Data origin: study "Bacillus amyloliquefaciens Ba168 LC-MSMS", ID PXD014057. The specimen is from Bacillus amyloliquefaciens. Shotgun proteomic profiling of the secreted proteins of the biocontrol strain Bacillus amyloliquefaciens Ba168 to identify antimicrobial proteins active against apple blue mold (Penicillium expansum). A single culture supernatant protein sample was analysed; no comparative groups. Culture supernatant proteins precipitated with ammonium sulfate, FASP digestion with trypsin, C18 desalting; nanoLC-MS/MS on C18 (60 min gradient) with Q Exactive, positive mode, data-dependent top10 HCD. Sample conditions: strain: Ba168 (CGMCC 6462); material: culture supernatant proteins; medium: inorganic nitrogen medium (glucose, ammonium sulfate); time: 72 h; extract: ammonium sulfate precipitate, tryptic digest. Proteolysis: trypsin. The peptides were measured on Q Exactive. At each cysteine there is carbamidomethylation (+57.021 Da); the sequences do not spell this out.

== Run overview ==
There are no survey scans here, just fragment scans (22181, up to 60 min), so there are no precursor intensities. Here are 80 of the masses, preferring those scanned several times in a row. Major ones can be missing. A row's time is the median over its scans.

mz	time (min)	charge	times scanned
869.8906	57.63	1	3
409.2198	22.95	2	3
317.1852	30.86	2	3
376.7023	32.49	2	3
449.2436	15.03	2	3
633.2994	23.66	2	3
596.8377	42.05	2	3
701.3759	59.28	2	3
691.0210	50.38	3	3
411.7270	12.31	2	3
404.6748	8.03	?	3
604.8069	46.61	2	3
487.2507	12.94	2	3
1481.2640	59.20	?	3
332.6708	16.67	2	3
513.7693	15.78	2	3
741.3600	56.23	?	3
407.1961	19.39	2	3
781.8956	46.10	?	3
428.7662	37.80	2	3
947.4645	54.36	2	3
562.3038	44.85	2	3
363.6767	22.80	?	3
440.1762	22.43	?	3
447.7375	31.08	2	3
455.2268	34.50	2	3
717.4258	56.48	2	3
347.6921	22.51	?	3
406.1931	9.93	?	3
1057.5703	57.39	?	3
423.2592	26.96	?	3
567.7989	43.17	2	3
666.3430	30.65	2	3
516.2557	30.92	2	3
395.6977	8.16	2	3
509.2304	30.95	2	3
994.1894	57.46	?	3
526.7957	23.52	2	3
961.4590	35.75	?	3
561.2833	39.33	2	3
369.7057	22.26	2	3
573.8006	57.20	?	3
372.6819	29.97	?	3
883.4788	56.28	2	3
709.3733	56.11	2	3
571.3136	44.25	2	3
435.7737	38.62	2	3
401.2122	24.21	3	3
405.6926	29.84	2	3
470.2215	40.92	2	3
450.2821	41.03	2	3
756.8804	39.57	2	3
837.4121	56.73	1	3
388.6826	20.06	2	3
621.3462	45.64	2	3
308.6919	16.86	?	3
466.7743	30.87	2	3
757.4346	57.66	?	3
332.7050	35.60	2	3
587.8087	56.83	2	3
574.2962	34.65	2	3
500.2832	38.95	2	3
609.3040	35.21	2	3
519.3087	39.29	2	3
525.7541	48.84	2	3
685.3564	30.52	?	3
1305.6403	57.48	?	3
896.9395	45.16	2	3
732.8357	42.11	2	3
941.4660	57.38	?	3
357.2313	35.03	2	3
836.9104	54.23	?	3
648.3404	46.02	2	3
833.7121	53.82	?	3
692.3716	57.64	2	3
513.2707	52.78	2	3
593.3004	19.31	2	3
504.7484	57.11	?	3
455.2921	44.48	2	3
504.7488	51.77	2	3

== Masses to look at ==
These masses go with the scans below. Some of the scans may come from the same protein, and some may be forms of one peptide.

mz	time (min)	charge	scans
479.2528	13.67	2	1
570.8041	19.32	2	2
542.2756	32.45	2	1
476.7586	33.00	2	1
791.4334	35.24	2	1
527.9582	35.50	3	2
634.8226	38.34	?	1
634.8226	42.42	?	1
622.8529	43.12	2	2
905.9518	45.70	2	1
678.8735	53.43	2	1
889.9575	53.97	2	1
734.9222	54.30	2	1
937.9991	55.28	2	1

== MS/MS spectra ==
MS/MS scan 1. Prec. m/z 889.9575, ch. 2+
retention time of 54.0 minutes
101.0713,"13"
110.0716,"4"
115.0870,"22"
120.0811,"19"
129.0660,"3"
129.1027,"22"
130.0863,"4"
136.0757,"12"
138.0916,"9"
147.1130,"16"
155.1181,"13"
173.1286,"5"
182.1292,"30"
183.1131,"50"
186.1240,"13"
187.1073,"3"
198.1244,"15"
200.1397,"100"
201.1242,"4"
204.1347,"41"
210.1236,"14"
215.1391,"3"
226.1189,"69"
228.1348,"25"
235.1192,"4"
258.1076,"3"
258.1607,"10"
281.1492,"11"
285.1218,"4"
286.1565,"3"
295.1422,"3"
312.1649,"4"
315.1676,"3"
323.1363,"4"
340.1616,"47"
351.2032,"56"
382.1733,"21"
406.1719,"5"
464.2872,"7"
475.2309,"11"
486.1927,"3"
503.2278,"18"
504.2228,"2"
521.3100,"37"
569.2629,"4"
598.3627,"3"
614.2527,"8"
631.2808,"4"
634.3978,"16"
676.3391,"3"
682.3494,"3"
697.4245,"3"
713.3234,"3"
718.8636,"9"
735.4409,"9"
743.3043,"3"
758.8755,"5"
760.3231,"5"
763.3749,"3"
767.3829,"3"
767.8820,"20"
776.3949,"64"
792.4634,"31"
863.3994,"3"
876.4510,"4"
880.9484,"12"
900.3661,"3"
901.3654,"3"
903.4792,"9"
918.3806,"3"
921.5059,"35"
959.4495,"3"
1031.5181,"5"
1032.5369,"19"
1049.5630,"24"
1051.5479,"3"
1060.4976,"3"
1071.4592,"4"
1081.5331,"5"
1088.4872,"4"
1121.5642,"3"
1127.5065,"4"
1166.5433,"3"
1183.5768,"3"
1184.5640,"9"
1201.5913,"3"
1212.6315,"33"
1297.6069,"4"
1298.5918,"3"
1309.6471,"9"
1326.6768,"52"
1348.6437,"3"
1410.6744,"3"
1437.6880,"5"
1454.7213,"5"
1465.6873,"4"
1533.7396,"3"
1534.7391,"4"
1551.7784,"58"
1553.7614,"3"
Peaks accounted for: 147.1130 [y1 +K], 204.1347 [y2 +G], 351.2032 [y3 +F], 464.2872 [y4 +L], 521.3100 [y5 +G], 634.3978 [y6 +L], 735.4409 [y7 +T], 792.4634 [y8 +G], 921.5059 [y9 +E], 1049.5630 [y10 +Q], 1212.6315 [y11 +Y], 1326.6768 [y12 +N], 1454.7213 [y13 +Q], 1551.7784 [y14 +P], 776.3949 [y14^2], 228.1348 [b2 +QV], 129.1027 [y1-H2O], 130.0863 [y1-NH3], 186.1240 [y2-H2O], 187.1073 [y2-NH3], 1032.5369 [y10-NH3], 1309.6471 [y12-NH3], 718.8636 [y13-H2O^2], 767.3829 [y14-H2O^2], 767.8820 [y14-NH3^2], 210.1236 [b2-H2O], 713.3234 [b6-NH3], 1127.5065 [b10-H2O], 1298.5918 [b12-NH3], 101.0713 [a1], 200.1397 [a2], 880.9484 [parent-H2O^2], 198.1244 [int(PQ-CO)], 215.1391 [int(TL)], 226.1189 [int(PQ)], 258.1076 [int(QE)], 340.1616 [int(PQN)], 406.1719 [int(QNY)], 503.2278 [int(PQNY)], 631.2808 [int(PQNYQ)], 760.3231 [int(PQNYQE)], 120.0811 [imm F], 136.0757 [imm Y]
Candidates, best first:
1. QVPQNYQEGTLGLFGK, 99%
Source protein: Trypsin-like peptidase domain-containing protein (PV946_09955, A0AAP3YEU8)

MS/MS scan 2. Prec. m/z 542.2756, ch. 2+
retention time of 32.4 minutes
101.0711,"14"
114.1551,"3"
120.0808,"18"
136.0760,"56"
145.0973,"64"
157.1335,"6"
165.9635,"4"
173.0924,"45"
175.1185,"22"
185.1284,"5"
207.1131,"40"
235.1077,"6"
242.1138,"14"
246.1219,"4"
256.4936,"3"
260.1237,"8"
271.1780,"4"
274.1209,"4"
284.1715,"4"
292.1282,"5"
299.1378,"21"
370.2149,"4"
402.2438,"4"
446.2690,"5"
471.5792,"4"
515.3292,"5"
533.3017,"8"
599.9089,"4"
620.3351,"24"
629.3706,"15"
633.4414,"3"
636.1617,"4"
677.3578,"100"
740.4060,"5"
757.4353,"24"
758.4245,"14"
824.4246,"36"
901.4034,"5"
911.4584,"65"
Peaks accounted for: 175.1185 [y1 +R], 446.2690 [y4 +SAL], 533.3017 [y5 +S], 620.3351 [y6 +S], 677.3578 [y7 +G], 824.4246 [y8 +F], 911.4584 [y9 +S], 173.0924 [b2 +TA], 260.1237 [b3 +S], 271.1780 [y2-NH3], 242.1138 [b3-H2O], 145.0973 [a2], 157.1335 [int(AL-CO)], 185.1284 [int(AL)], 207.1131 [int(SF-CO)], 235.1077 [int(SF)], 292.1282 [int(SFG)], 120.0808 [imm F]
Candidates, best first:
1. TASFGSSSALR, 99%
Source protein: Trypsin-like peptidase domain-containing protein (PV946_09955, A0AAP3YEU8)

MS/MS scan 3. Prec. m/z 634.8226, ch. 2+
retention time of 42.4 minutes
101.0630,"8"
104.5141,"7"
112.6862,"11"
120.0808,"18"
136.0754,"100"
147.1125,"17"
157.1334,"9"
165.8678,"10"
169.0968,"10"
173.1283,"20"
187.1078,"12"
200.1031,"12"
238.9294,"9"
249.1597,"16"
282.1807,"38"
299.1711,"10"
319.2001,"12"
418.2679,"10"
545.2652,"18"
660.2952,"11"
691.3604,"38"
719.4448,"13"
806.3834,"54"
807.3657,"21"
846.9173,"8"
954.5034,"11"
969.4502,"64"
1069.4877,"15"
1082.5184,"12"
Peaks accounted for: 147.1125 [y1 +K], 319.2001 [y3 +TA], 418.2679 [y4 +V], 691.3604 [y7 +GTD], 806.3834 [y8 +D], 969.4502 [y9 +Y], 1082.5184 [y10 +L], 187.1078 [b2 +VS], 169.0968 [b2-H2O], 282.1807 [b3-H2O], 136.0754 [imm Y]
Candidates, best first:
1. VSLYDGTDVTAK, 99%
Source protein: Trypsin-like peptidase domain-containing protein (PV946_09955, A0AAP3YEU8)
Apparently also in the isolation window: QAVYFDTPDGR, charge 2, m/z 634.80; its peaks: 200.1031 [b2], 299.1711 [b3], 545.2652 [y5], 660.2952 [y6], 807.3657 [y7], 1069.4877 [y9]

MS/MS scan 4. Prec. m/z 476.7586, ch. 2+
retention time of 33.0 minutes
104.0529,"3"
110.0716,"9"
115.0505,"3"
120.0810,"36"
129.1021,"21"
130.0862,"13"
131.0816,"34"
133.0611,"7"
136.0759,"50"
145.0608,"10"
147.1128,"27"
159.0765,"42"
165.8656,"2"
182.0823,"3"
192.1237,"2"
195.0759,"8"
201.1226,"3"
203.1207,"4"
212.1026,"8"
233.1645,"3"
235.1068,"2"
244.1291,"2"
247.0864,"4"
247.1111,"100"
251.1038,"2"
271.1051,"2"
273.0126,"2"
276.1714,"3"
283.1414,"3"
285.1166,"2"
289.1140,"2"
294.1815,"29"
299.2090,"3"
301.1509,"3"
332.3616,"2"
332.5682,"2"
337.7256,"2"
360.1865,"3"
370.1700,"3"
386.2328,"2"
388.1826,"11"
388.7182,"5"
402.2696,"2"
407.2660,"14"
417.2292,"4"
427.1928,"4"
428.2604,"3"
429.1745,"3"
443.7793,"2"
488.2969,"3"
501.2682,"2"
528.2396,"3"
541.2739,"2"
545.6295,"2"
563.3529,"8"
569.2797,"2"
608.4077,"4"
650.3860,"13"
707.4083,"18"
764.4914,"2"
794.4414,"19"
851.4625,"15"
Peaks accounted for: 147.1128 [y1 +K], 294.1815 [y2 +F], 407.2660 [y3 +I], 563.3529 [y5 +GV], 650.3860 [y6 +S], 707.4083 [y7 +G], 794.4414 [y8 +S], 851.4625 [y9 +G], 159.0765 [b2 +TG], 129.1021 [y1-H2O], 130.0862 [y1-NH3], 276.1714 [y2-H2O], 388.7182 [y8-H2O^2], 417.2292 [y9-H2O^2], 285.1166 [b4-H2O], 429.1745 [b6-H2O], 528.2396 [b7-H2O], 131.0816 [a2], 145.0608 [int(GS)], 244.1291 [int(SGV)], 289.1140 [int(GSGS)], 301.1509 [int(GSGV)], 120.0810 [imm F]
Candidates, best first:
1. TGSGSGVIFK, 99%
Source protein: Trypsin-like peptidase domain-containing protein (PV946_09955, A0AAP3YEU8)

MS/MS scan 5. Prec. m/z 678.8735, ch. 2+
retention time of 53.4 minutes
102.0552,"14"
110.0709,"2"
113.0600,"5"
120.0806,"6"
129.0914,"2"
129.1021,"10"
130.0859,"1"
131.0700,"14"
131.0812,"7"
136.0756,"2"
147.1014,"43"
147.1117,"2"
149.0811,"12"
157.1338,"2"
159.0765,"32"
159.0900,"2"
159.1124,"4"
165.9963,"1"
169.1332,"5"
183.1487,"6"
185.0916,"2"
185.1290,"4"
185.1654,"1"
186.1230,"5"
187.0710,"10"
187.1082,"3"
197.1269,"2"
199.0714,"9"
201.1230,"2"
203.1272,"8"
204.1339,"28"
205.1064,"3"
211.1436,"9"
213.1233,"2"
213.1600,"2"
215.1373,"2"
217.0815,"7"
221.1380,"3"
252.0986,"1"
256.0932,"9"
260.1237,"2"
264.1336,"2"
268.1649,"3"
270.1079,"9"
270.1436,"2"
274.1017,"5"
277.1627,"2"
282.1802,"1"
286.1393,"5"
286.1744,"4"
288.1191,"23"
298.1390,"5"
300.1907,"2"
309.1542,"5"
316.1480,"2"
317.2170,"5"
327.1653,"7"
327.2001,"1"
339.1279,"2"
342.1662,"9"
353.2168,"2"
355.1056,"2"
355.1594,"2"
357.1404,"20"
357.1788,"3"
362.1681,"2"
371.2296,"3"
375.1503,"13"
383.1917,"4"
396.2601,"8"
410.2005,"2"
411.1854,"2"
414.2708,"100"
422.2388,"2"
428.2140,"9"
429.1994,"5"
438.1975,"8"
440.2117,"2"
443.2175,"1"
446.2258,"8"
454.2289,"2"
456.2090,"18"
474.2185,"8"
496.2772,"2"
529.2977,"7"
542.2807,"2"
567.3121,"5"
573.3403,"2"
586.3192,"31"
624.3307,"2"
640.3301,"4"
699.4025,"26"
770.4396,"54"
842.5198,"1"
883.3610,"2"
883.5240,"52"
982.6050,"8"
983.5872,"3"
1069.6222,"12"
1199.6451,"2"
Peaks accounted for: 147.1117 [y1 +K], 204.1339 [y2 +G], 317.2170 [y3 +L], 414.2708 [y4 +P], 529.2977 [y5 +D], 586.3192 [y6 +G], 699.4025 [y7 +I], 770.4396 [y8 +A], 883.5240 [y9 +I], 1069.6222 [y11 +SV], 159.0765 [b2 +TG], 288.1191 [b3 +E], 375.1503 [b4 +S], 474.2185 [b5 +V], 129.1021 [y1-H2O], 130.0859 [y1-NH3], 186.1230 [y2-H2O], 187.1082 [y2-NH3], 300.1907 [y3-NH3], 396.2601 [y4-H2O], 270.1079 [b3-H2O], 357.1404 [b4-H2O], 456.2090 [b5-H2O], 640.3301 [b7-H2O], 131.0812 [a2], 260.1237 [a3], 446.2258 [a5], 157.1338 [int(IA-CO)], 183.1487 [int(PL-CO)], 185.1290 [int(IA)], 185.1654 [int(VI-CO)], 187.0710 [int(GE)], 199.0714 [int(ES-H2O)], 211.1436 [int(PL)], 213.1600 [int(VI)], 217.0815 [int(ES)], 256.0932 [int(GES-H2O)], 268.1649 [int(PLG)], 274.1017 [int(GES)], 286.1393 [int(IGD)], 298.1390 [int(ESV-H2O)], 316.1480 [int(ESV)], 357.1788 [int(AIGD)], 371.2296 [int(SVIA)], 383.1917 [int(IGDP)], 102.0552 [imm E]
Candidates, best first:
1. TGESVIAIGDPLGK, 99%
Source protein: a variant or close relative of Trypsin-like peptidase domain-containing protein (PV946_09955, A0AAP3YEU8)

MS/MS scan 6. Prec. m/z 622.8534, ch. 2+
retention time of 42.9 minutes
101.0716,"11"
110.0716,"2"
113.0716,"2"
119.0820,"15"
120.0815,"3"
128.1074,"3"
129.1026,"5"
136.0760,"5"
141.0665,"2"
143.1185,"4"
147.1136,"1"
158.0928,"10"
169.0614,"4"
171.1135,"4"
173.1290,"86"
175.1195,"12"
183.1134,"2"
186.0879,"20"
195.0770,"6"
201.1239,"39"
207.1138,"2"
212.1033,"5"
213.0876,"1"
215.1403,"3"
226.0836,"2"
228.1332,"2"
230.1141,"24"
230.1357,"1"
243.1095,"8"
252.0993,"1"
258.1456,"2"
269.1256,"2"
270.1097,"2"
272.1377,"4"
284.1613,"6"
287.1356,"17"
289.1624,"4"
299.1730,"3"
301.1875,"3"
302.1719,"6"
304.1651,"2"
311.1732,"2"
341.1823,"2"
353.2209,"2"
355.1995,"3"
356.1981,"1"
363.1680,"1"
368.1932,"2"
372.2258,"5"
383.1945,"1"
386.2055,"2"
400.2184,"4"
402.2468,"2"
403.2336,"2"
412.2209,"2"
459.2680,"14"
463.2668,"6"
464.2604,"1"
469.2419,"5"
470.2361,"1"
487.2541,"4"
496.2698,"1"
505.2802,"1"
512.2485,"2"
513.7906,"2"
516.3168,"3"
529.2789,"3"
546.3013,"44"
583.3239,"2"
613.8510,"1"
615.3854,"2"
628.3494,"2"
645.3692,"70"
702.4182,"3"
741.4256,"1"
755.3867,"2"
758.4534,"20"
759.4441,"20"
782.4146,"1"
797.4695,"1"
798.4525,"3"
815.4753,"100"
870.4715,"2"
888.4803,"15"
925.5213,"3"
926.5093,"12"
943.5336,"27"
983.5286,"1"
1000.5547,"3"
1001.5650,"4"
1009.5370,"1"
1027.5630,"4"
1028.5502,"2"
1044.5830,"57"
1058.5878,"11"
Peaks accounted for: 175.1195 [y1 +R], 289.1624 [y2 +N], 402.2468 [y3 +L], 459.2680 [y4 +G], 546.3013 [y5 +S], 645.3692 [y6 +V], 758.4534 [y7 +I], 815.4753 [y8 +G], 943.5336 [y9 +Q], 1044.5830 [y10 +T], 201.1239 [b2 +TV], 302.1719 [b3 +T], 487.2541 [b5 +QG], 158.0928 [y1-NH3], 272.1377 [y2-NH3], 529.2789 [y5-NH3], 741.4256 [y7-NH3], 797.4695 [y8-H2O], 798.4525 [y8-NH3], 925.5213 [y9-H2O], 926.5093 [y9-NH3], 463.2668 [y9-H2O^2], 1027.5630 [y10-NH3], 513.7906 [y10-H2O^2], 183.1134 [b2-H2O], 284.1613 [b3-H2O], 412.2209 [b4-H2O], 469.2419 [b5-H2O], 173.1290 [a2], 613.8510 [parent-H2O^2], 143.1185 [int(GI-CO)], 171.1135 [int(GI)], 186.0879 [int(QG)], 212.1033 [int(TQ-H2O)], 228.1332 [int(LN)], 230.1141 [int(TQ)], 258.1456 [int(SGL)], 269.1256 [int(TQG-H2O)], 287.1356 [int(TQG)], 299.1730 [int(QGI)], 386.2055 [int(VTQG)], 400.2184 [int(TQGI)], 101.0716 [imm Q]
Candidates, best first:
1. TVTQGIVSGLNR, 99%
Source protein: Trypsin-like peptidase domain-containing protein (PV946_09955, A0AAP3YEU8)

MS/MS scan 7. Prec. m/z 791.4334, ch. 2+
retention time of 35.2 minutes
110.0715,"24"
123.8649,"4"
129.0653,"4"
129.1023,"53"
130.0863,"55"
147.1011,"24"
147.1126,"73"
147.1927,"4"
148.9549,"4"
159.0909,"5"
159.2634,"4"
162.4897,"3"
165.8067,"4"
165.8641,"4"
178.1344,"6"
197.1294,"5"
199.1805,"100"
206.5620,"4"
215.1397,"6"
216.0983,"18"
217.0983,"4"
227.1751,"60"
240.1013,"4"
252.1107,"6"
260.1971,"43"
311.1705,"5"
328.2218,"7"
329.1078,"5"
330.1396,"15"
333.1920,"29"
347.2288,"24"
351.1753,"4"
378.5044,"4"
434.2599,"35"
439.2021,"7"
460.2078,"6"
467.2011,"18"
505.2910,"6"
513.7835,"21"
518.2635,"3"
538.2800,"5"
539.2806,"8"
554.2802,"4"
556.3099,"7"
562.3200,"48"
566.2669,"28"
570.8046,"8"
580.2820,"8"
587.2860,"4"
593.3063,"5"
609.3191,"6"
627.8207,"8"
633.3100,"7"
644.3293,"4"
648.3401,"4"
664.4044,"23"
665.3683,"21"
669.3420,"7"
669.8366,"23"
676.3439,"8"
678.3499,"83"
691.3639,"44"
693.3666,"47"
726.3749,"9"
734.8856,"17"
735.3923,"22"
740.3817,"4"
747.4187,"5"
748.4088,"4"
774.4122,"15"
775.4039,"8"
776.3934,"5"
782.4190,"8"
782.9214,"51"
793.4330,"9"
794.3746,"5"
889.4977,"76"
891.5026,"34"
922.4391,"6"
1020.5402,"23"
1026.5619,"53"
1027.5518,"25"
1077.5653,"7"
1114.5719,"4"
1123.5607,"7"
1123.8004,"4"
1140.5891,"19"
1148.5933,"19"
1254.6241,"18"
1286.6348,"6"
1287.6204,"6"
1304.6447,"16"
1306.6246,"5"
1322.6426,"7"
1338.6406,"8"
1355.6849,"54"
Peaks accounted for: 147.1126 [y1 +K], 260.1971 [y2 +L], 347.2288 [y3 +S], 434.2599 [y4 +S], 505.2910 [y5 +A], 562.3200 [y6 +G], 691.3639 [y7 +E], 889.4977 [y9 +VV], 1026.5619 [y10 +H], 513.7835 [y10^2], 1140.5891 [y11 +N], 570.8046 [y11^2], 1254.6241 [y12 +N], 627.8207 [y12^2], 1355.6849 [y13 +T], 678.3499 [y13^2], 734.8856 [y14^2 +I], 227.1751 [b2 +II], 328.2218 [b3 +T], 556.3099 [b5 +NN], 693.3666 [b6 +H], 891.5026 [b8 +VV], 1020.5402 [b9 +E], 1077.5653 [b10 +G], 539.2806 [b10^2], 1148.5933 [b11 +A], 129.1023 [y1-H2O], 130.0863 [y1-NH3], 1123.5607 [y11-NH3], 1338.6406 [y13-NH3], 669.3420 [y13-H2O^2], 669.8366 [y13-NH3^2], 726.3749 [y14-NH3^2], 676.3439 [b6-NH3], 774.4122 [b7-H2O], 775.4039 [b7-NH3], 609.3191 [b12-H2O^2], 1304.6447 [b13-H2O], 199.1805 [a2], 665.3683 [a6], 782.4190 [parent-H2O^2], 782.9214 [parent-NH3^2], 129.0653 [int(GA)], 197.1294 [int(IT-H2O)], 215.1397 [int(IT)], 216.0983 [int(TN)], 252.1107 [int(NH)], 330.1396 [int(TNN)], 351.1753 [int(NHV)], 467.2011 [int(TNNH)], 110.0715 [imm H], 735.3923 [y14^2 iso1]
Candidates, best first:
1. IITNNHVVEGASSLK, 99%
Source protein: Trypsin-like peptidase domain-containing protein (PV946_09955, A0AAP3YEU8)

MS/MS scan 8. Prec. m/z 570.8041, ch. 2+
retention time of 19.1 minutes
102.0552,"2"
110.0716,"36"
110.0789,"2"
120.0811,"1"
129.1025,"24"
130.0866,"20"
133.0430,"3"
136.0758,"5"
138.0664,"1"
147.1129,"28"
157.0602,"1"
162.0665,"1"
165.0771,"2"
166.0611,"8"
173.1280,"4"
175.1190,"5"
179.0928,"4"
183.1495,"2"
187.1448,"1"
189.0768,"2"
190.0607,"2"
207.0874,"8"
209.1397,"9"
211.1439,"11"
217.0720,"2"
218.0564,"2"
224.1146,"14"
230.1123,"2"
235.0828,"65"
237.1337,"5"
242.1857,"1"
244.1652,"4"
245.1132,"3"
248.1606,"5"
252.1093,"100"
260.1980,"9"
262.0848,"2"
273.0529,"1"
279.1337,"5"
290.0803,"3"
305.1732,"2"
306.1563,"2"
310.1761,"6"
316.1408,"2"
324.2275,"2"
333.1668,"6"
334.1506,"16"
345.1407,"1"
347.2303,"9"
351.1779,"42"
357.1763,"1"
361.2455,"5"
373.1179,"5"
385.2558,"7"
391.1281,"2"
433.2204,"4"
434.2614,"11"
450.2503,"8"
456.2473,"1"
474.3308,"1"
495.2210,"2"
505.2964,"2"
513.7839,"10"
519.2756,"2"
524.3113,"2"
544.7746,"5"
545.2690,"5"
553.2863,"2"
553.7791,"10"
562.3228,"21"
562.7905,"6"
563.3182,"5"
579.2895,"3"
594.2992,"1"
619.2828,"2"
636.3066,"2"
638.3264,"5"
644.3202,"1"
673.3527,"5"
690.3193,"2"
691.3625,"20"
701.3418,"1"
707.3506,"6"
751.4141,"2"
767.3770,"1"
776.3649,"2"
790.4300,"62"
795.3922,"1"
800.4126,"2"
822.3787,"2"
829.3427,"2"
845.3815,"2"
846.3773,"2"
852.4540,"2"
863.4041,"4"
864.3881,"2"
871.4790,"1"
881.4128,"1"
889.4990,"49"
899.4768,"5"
Against scan 7, this peptide measures about 441.26 Da lighter. The peaks in common include scan 7's y2, y3, y4, y5, y6, y7, y9 and y10^2. Moved by the same mass: scan 7's b6 to 252.1093 (b2 here), b8 to 450.2503 (b4 here), b9 to 579.2895 (b5 here), b10 to 636.3066 (b6 here), b11 to 707.3506 (b7 here).
Peaks accounted for: 147.1129 [y1 +K], 260.1980 [y2 +L], 347.2303 [y3 +S], 434.2614 [y4 +S], 505.2964 [y5 +A], 562.3228 [y6 +G], 691.3625 [y7 +E], 790.4300 [y8 +V], 889.4990 [y9 +V], 513.7839 [y10^2 +H], 252.1093 [b2 +NH], 351.1779 [b3 +V], 450.2503 [b4 +V], 579.2895 [b5 +E], 636.3066 [b6 +G], 707.3506 [b7 +A], 881.4128 [b9 +SS], 129.1025 [y1-H2O], 130.0866 [y1-NH3], 242.1857 [y2-H2O], 673.3527 [y7-H2O], 235.0828 [b2-NH3], 333.1668 [b3-H2O], 334.1506 [b3-NH3], 433.2204 [b4-NH3], 619.2828 [b6-NH3], 690.3193 [b7-NH3], 776.3649 [b8-H2O], 863.4041 [b9-H2O], 864.3881 [b9-NH3], 224.1146 [a2], 209.1397 [int(HV-CO)], 237.1337 [int(HV)], 345.1407 [int(EGAS)], 357.1763 [int(VEGA)], 102.0552 [imm E], 110.0716 [imm H]
Candidates, best first:
1. NHVVEGASSLK, 99%
Source protein: Trypsin-like peptidase domain-containing protein (PV946_09955, A0AAP3YEU8)

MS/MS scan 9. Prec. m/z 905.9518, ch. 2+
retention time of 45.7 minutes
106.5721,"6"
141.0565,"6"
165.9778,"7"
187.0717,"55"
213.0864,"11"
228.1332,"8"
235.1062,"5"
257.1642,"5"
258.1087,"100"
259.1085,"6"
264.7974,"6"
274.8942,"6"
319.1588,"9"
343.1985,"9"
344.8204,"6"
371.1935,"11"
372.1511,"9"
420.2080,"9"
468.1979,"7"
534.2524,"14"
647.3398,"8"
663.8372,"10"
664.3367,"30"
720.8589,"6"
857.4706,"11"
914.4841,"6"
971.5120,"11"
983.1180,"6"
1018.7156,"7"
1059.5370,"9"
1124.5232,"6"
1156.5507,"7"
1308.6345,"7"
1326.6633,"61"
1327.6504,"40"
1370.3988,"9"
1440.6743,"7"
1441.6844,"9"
Peaks accounted for: 319.1588 [y3 +DGK], 420.2080 [y4 +T], 534.2524 [y5 +N], 647.3398 [y6 +L], 857.4706 [y8 +PL], 914.4841 [y9 +G], 971.5120 [y10 +G], 1326.6633 [y14], 663.8372 [y14^2], 720.8589 [y15^2 +N], 187.0717 [b2 +DA], 258.1087 [b3 +A], 371.1935 [b4 +I], 343.1985 [a4], 228.1332 [int(IN)]
Candidates, best first:
1. DAAINPGNSGGPLLNTDGK, 99%
Source protein: Trypsin-like peptidase domain-containing protein (PV946_09955, A0AAP3YEU8)

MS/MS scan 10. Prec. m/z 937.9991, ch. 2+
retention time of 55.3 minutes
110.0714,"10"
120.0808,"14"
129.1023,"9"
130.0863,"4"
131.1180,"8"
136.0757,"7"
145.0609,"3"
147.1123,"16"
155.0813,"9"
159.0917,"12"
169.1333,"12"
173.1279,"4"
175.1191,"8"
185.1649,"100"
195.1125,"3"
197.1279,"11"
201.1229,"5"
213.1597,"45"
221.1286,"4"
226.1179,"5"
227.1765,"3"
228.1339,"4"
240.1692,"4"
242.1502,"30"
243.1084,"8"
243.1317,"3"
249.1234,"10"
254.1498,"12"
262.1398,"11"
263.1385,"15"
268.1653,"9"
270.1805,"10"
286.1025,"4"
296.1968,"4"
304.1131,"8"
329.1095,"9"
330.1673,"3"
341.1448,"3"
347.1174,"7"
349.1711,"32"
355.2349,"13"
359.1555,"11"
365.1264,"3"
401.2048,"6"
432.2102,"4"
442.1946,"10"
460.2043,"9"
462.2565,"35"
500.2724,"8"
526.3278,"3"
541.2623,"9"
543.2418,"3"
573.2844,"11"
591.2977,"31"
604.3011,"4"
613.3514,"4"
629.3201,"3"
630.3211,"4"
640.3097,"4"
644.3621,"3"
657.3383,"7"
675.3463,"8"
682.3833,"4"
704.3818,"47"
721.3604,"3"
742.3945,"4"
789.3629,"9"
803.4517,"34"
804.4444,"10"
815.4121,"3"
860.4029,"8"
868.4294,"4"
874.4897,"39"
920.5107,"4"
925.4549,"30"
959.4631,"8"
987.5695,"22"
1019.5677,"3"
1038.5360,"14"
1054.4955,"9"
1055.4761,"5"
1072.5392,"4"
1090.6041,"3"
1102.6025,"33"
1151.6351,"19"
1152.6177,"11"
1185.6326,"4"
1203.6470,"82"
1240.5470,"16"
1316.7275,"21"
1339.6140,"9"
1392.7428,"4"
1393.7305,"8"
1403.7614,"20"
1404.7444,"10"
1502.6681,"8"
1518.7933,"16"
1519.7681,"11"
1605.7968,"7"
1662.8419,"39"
Peaks accounted for: 147.1123 [y1 +K], 262.1398 [y2 +D], 349.1711 [y3 +S], 462.2565 [y4 +I], 591.2977 [y5 +E], 704.3818 [y6 +L], 803.4517 [y7 +V], 874.4897 [y8 +A], 987.5695 [y9 +L], 1102.6025 [y10 +D], 1203.6470 [y11 +T], 1316.7275 [y12 +L], 1403.7614 [y13 +S], 1518.7933 [y14 +D], 1662.8419 [y16 +GS], 213.1597 [b2 +LV], 270.1805 [b3 +G], 1072.5392 [b11], 129.1023 [y1-H2O], 130.0863 [y1-NH3], 573.2844 [y5-H2O], 1185.6326 [y11-H2O], 541.2623 [b6-H2O], 185.1649 [a2], 145.0609 [int(GS)], 173.1279 [int(SL-CO)], 201.1229 [int(SL)], 243.1317 [int(LE)], 330.1673 [int(LTD)], 347.1174 [int(GSDS)], 359.1555 [int(VGSD)], 401.2048 [int(TDLA)]
Candidates, best first:
1. LVGSDSLTDLAVLEISDK, 99%
Source protein: Trypsin-like peptidase domain-containing protein (PV946_09955, A0AAP3YEU8)

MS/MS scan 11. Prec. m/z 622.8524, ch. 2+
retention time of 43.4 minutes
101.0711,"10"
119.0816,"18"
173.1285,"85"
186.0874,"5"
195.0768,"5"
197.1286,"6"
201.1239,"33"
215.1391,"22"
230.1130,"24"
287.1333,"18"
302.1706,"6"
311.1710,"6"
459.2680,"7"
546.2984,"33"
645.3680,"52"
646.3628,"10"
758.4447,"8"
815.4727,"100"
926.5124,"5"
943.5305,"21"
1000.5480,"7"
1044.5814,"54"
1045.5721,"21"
Same precursor as scan 6. The peaks in common include scan 6's b3, y4, y5, y6, y7, y8, y9 and y10.
Peaks accounted for: 459.2680 [y4], 546.2984 [y5 +S], 645.3680 [y6 +V], 758.4447 [y7 +I], 815.4727 [y8 +G], 943.5305 [y9 +Q], 1044.5814 [y10 +T], 201.1239 [b2 +TV], 302.1706 [b3 +T], 926.5124 [y9-NH3], 173.1285 [a2], 186.0874 [int(QG)], 230.1130 [int(TQ)], 287.1333 [int(TQG)], 101.0711 [imm Q]
Candidates, best first:
1. TVTQGIVSGLNR, 99%
Source protein: Trypsin-like peptidase domain-containing protein (PV946_09955, A0AAP3YEU8)

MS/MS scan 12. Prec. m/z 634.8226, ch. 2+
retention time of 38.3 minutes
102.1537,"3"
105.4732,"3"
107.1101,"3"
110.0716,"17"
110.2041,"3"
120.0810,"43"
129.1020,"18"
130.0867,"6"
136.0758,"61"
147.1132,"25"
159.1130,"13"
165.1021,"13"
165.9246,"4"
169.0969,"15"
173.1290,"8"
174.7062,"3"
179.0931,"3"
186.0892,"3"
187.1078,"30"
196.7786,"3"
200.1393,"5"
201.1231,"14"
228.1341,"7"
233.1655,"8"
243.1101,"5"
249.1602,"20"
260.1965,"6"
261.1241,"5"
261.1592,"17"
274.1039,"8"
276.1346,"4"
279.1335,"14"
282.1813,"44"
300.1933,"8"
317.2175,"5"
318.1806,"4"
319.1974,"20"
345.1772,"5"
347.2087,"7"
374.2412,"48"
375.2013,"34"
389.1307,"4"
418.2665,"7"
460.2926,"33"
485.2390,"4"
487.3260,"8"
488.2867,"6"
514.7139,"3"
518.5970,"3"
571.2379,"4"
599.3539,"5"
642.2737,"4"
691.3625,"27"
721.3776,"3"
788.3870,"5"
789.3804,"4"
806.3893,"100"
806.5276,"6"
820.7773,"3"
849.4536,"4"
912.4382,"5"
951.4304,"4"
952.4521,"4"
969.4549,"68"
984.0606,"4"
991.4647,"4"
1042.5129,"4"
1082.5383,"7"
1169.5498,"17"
Same precursor as scan 3, but 4 min earlier. Shared peaks include that scan's b2, y1, y3, y4, y7, y8, y9 and y10.
Peaks accounted for: 147.1132 [y1 +K], 319.1974 [y3 +TA], 418.2665 [y4 +V], 691.3625 [y7 +GTD], 806.3893 [y8 +D], 969.4549 [y9 +Y], 1082.5383 [y10 +L], 187.1078 [b2 +VS], 300.1933 [b3 +L], 129.1020 [y1-H2O], 130.0867 [y1-NH3], 200.1393 [y2-H2O], 201.1231 [y2-NH3], 788.3870 [y8-H2O], 169.0969 [b2-H2O], 282.1813 [b3-H2O], 159.1130 [a2], 274.1039 [int(DGT)], 389.1307 [int(DGTD)], 136.0758 [imm Y]
Candidates, best first:
1. VSLYDGTDVTAK, 99%
Source protein: Trypsin-like peptidase domain-containing protein (PV946_09955, A0AAP3YEU8)

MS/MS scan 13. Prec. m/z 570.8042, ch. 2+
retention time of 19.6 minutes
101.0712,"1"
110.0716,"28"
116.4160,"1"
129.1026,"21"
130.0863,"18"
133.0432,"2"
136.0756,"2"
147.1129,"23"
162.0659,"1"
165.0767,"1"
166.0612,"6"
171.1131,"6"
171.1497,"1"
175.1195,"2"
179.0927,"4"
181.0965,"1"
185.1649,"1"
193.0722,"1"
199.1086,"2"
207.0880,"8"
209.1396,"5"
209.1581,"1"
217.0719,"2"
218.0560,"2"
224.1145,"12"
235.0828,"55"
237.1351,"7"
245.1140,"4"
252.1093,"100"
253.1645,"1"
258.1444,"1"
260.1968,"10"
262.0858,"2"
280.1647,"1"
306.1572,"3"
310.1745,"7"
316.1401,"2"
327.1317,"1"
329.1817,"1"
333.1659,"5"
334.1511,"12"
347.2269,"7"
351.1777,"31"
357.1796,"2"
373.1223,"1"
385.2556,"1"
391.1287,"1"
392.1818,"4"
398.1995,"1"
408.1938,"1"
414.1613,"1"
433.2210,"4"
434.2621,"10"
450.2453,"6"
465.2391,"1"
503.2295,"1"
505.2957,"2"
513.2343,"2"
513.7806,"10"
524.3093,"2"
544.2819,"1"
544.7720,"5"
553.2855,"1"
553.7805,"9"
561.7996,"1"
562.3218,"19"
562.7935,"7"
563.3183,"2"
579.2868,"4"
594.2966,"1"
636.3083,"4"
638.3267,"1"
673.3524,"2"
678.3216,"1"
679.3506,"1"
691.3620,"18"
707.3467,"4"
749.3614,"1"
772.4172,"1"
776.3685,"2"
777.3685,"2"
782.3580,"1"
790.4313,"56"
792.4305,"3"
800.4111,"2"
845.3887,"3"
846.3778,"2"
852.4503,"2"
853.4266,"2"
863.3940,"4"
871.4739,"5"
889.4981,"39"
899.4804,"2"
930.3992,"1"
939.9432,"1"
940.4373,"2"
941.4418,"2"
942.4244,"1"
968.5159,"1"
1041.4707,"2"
The same precursor as scan 8. Shared peaks include scan 8's y3, y4, y5, y6, y7, y8, y9 and y10^2.
Peaks accounted for: 147.1129 [y1 +K], 260.1968 [y2 +L], 347.2269 [y3 +S], 434.2621 [y4 +S], 505.2957 [y5 +A], 562.3218 [y6 +G], 691.3620 [y7 +E], 790.4313 [y8 +V], 889.4981 [y9 +V], 513.7806 [y10^2 +H], 252.1093 [b2 +NH], 351.1777 [b3 +V], 450.2453 [b4 +V], 579.2868 [b5 +E], 636.3083 [b6 +G], 707.3467 [b7 +A], 129.1026 [y1-H2O], 130.0863 [y1-NH3], 673.3524 [y7-H2O], 772.4172 [y8-H2O], 235.0828 [b2-NH3], 333.1659 [b3-H2O], 334.1511 [b3-NH3], 433.2210 [b4-NH3], 776.3685 [b8-H2O], 863.3940 [b9-H2O], 224.1145 [a2], 679.3506 [a7], 561.7996 [parent-H2O^2], 209.1396 [int(HV-CO)], 237.1351 [int(HV)], 357.1796 [int(VEGA)], 110.0716 [imm H]
Candidates, best first:
1. NHVVEGASSLK, 99%
Source protein: Trypsin-like peptidase domain-containing protein (PV946_09955, A0AAP3YEU8)

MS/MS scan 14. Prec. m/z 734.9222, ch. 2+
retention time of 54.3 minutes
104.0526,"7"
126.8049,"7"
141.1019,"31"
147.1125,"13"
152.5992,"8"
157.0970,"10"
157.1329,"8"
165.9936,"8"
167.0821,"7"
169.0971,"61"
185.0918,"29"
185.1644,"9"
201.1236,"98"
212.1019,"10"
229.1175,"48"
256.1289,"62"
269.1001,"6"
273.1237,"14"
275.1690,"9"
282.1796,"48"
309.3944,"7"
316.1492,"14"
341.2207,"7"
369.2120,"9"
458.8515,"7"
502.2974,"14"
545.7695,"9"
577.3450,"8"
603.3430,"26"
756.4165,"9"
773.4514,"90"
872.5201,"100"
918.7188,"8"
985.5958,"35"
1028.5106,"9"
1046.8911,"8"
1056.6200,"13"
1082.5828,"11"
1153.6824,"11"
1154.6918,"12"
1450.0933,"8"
Peaks accounted for: 147.1125 [y1 +K], 275.1690 [y2 +Q], 502.2974 [y4 +NL], 603.3430 [y5 +T], 773.4514 [y7 +GI], 872.5201 [y8 +V], 985.5958 [y9 +I], 1153.6824 [y11 +PA], 577.3450 [y11^2], 229.1175 [b2 +DI], 316.1492 [b3 +S], 756.4165 [y7-NH3], 201.1236 [a2], 141.1019 [int(PA-CO)], 157.0970 [int(VG)], 167.0821 [int(SP-H2O)], 169.0971 [int(PA)], 185.0918 [int(SP)], 256.1289 [int(SPA)], 282.1796 [int(PAI)], 369.2120 [int(ISPA)], 1154.6918 [y11 iso1]
Candidates, best first:
1. DISPAIVGITNLQK, 99%
Source protein: Trypsin-like peptidase domain-containing protein (PV946_09955, A0AAP3YEU8)

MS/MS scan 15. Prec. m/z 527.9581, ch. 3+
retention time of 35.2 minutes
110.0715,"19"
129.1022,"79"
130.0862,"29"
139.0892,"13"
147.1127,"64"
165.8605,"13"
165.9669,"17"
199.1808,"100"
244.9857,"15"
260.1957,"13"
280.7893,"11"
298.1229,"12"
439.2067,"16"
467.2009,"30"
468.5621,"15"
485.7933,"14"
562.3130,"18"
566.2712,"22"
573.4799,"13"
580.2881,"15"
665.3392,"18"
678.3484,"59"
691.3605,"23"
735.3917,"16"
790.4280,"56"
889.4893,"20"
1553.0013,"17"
The same neutral mass as scan 7, in a different charge state and at about the same time. Recurring here: that scan's y1, y2, y6, y7, y9 and y13^2.
Peaks accounted for: 147.1127 [y1 +K], 260.1957 [y2 +L], 562.3130 [y6], 691.3605 [y7 +E], 790.4280 [y8 +V], 889.4893 [y9 +V], 678.3484 [y13^2], 129.1022 [y1-H2O], 130.0862 [y1-NH3], 199.1808 [a2], 467.2009 [int(TNNH)], 110.0715 [imm H]
Candidates, best first:
1. IITNNHVVEGASSLK, 99%
Source protein: Trypsin-like peptidase domain-containing protein (PV946_09955, A0AAP3YEU8)

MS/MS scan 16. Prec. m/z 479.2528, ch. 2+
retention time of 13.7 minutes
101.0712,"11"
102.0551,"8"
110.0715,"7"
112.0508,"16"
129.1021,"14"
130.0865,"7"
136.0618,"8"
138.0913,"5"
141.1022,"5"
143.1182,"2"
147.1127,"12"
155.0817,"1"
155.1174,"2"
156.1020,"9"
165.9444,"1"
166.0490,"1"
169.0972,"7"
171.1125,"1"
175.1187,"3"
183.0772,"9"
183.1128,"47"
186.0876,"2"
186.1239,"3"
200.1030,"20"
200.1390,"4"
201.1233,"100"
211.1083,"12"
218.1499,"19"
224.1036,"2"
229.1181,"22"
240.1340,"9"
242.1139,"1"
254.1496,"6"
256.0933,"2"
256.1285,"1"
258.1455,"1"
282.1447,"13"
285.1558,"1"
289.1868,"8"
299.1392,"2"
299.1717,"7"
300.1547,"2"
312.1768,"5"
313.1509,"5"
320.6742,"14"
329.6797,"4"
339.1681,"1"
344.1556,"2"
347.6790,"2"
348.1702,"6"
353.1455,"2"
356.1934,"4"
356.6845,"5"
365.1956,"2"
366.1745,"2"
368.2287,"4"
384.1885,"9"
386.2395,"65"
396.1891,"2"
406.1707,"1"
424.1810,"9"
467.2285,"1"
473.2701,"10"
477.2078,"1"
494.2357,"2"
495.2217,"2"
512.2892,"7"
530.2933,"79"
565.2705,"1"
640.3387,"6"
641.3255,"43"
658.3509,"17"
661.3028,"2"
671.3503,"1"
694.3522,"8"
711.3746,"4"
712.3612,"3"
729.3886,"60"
Peaks accounted for: 147.1127 [y1 +K], 218.1499 [y2 +A], 289.1868 [y3 +A], 386.2395 [y4 +P], 473.2701 [y5 +S], 530.2933 [y6 +G], 658.3509 [y7 +Q], 329.6797 [y7^2], 729.3886 [y8 +A], 365.1956 [y8^2], 229.1181 [b2 +EV], 300.1547 [b3 +A], 129.1021 [y1-H2O], 130.0865 [y1-NH3], 200.1390 [y2-H2O], 368.2287 [y4-H2O], 640.3387 [y7-H2O], 641.3255 [y7-NH3], 320.6742 [y7-H2O^2], 711.3746 [y8-H2O], 712.3612 [y8-NH3], 356.1934 [y8-H2O^2], 356.6845 [y8-NH3^2], 211.1083 [b2-H2O], 282.1447 [b3-H2O], 467.2285 [b5-H2O], 102.0551 [a1], 201.1233 [a2], 141.1022 [int(PA-CO)], 143.1182 [int(VA-CO)], 169.0972 [int(PA)], 171.1125 [int(VA)], 186.0876 [int(QG)], 200.1030 [int(AQ)], 224.1036 [int(GSP-H2O)], 240.1340 [int(PAA)], 242.1139 [int(GSP)], 256.1285 [int(SPA)], 299.1717 [int(VAQ)], 313.1509 [int(GSPA)], 344.1556 [int(AQGS)], 101.0712 [imm Q]
Candidates, best first:
1. EVAQGSPAAK, 99%
Source protein: Trypsin-like peptidase domain-containing protein (PV946_09955, A0AAP3YEU8)

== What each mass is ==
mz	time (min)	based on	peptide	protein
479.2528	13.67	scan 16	EVAQGSPAAK	Trypsin-like peptidase domain-containing protein (A0AAP3YEU8)
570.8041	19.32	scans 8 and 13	NHVVEGASSLK	Trypsin-like peptidase domain-containing protein (A0AAP3YEU8)
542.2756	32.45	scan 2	TASFGSSSALR	Trypsin-like peptidase domain-containing protein (A0AAP3YEU8)
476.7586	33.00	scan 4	TGSGSGVIFK	Trypsin-like peptidase domain-containing protein (A0AAP3YEU8)
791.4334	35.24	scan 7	IITNNHVVEGASSLK	Trypsin-like peptidase domain-containing protein (A0AAP3YEU8)
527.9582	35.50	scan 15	IITNNHVVEGASSLK	Trypsin-like peptidase domain-containing protein (A0AAP3YEU8)
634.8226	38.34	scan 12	VSLYDGTDVTAK	Trypsin-like peptidase domain-containing protein (A0AAP3YEU8)
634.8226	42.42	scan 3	VSLYDGTDVTAK	Trypsin-like peptidase domain-containing protein (A0AAP3YEU8)
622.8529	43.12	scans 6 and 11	TVTQGIVSGLNR	Trypsin-like peptidase domain-containing protein (A0AAP3YEU8)
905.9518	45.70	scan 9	DAAINPGNSGGPLLNTDGK	Trypsin-like peptidase domain-containing protein (A0AAP3YEU8)
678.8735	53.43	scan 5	TGESVIAIGDPLGK	a variant or close relative of Trypsin-like peptidase domain-containing protein (A0AAP3YEU8)
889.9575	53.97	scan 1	QVPQNYQEGTLGLFGK	Trypsin-like peptidase domain-containing protein (A0AAP3YEU8)
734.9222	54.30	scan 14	DISPAIVGITNLQK	Trypsin-like peptidase domain-containing protein (A0AAP3YEU8)
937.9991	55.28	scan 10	LVGSDSLTDLAVLEISDK	Trypsin-like peptidase domain-containing protein (A0AAP3YEU8)

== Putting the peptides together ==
- Scans 1, 2, 3, 4, 5, 6, 7, 8, 9, 10, 11, 12, 13, 14, 15 and 16: 12 peptides of Trypsin-like peptidase domain-containing protein (PV946_09955, A0AAP3YEU8) or of its close relatives.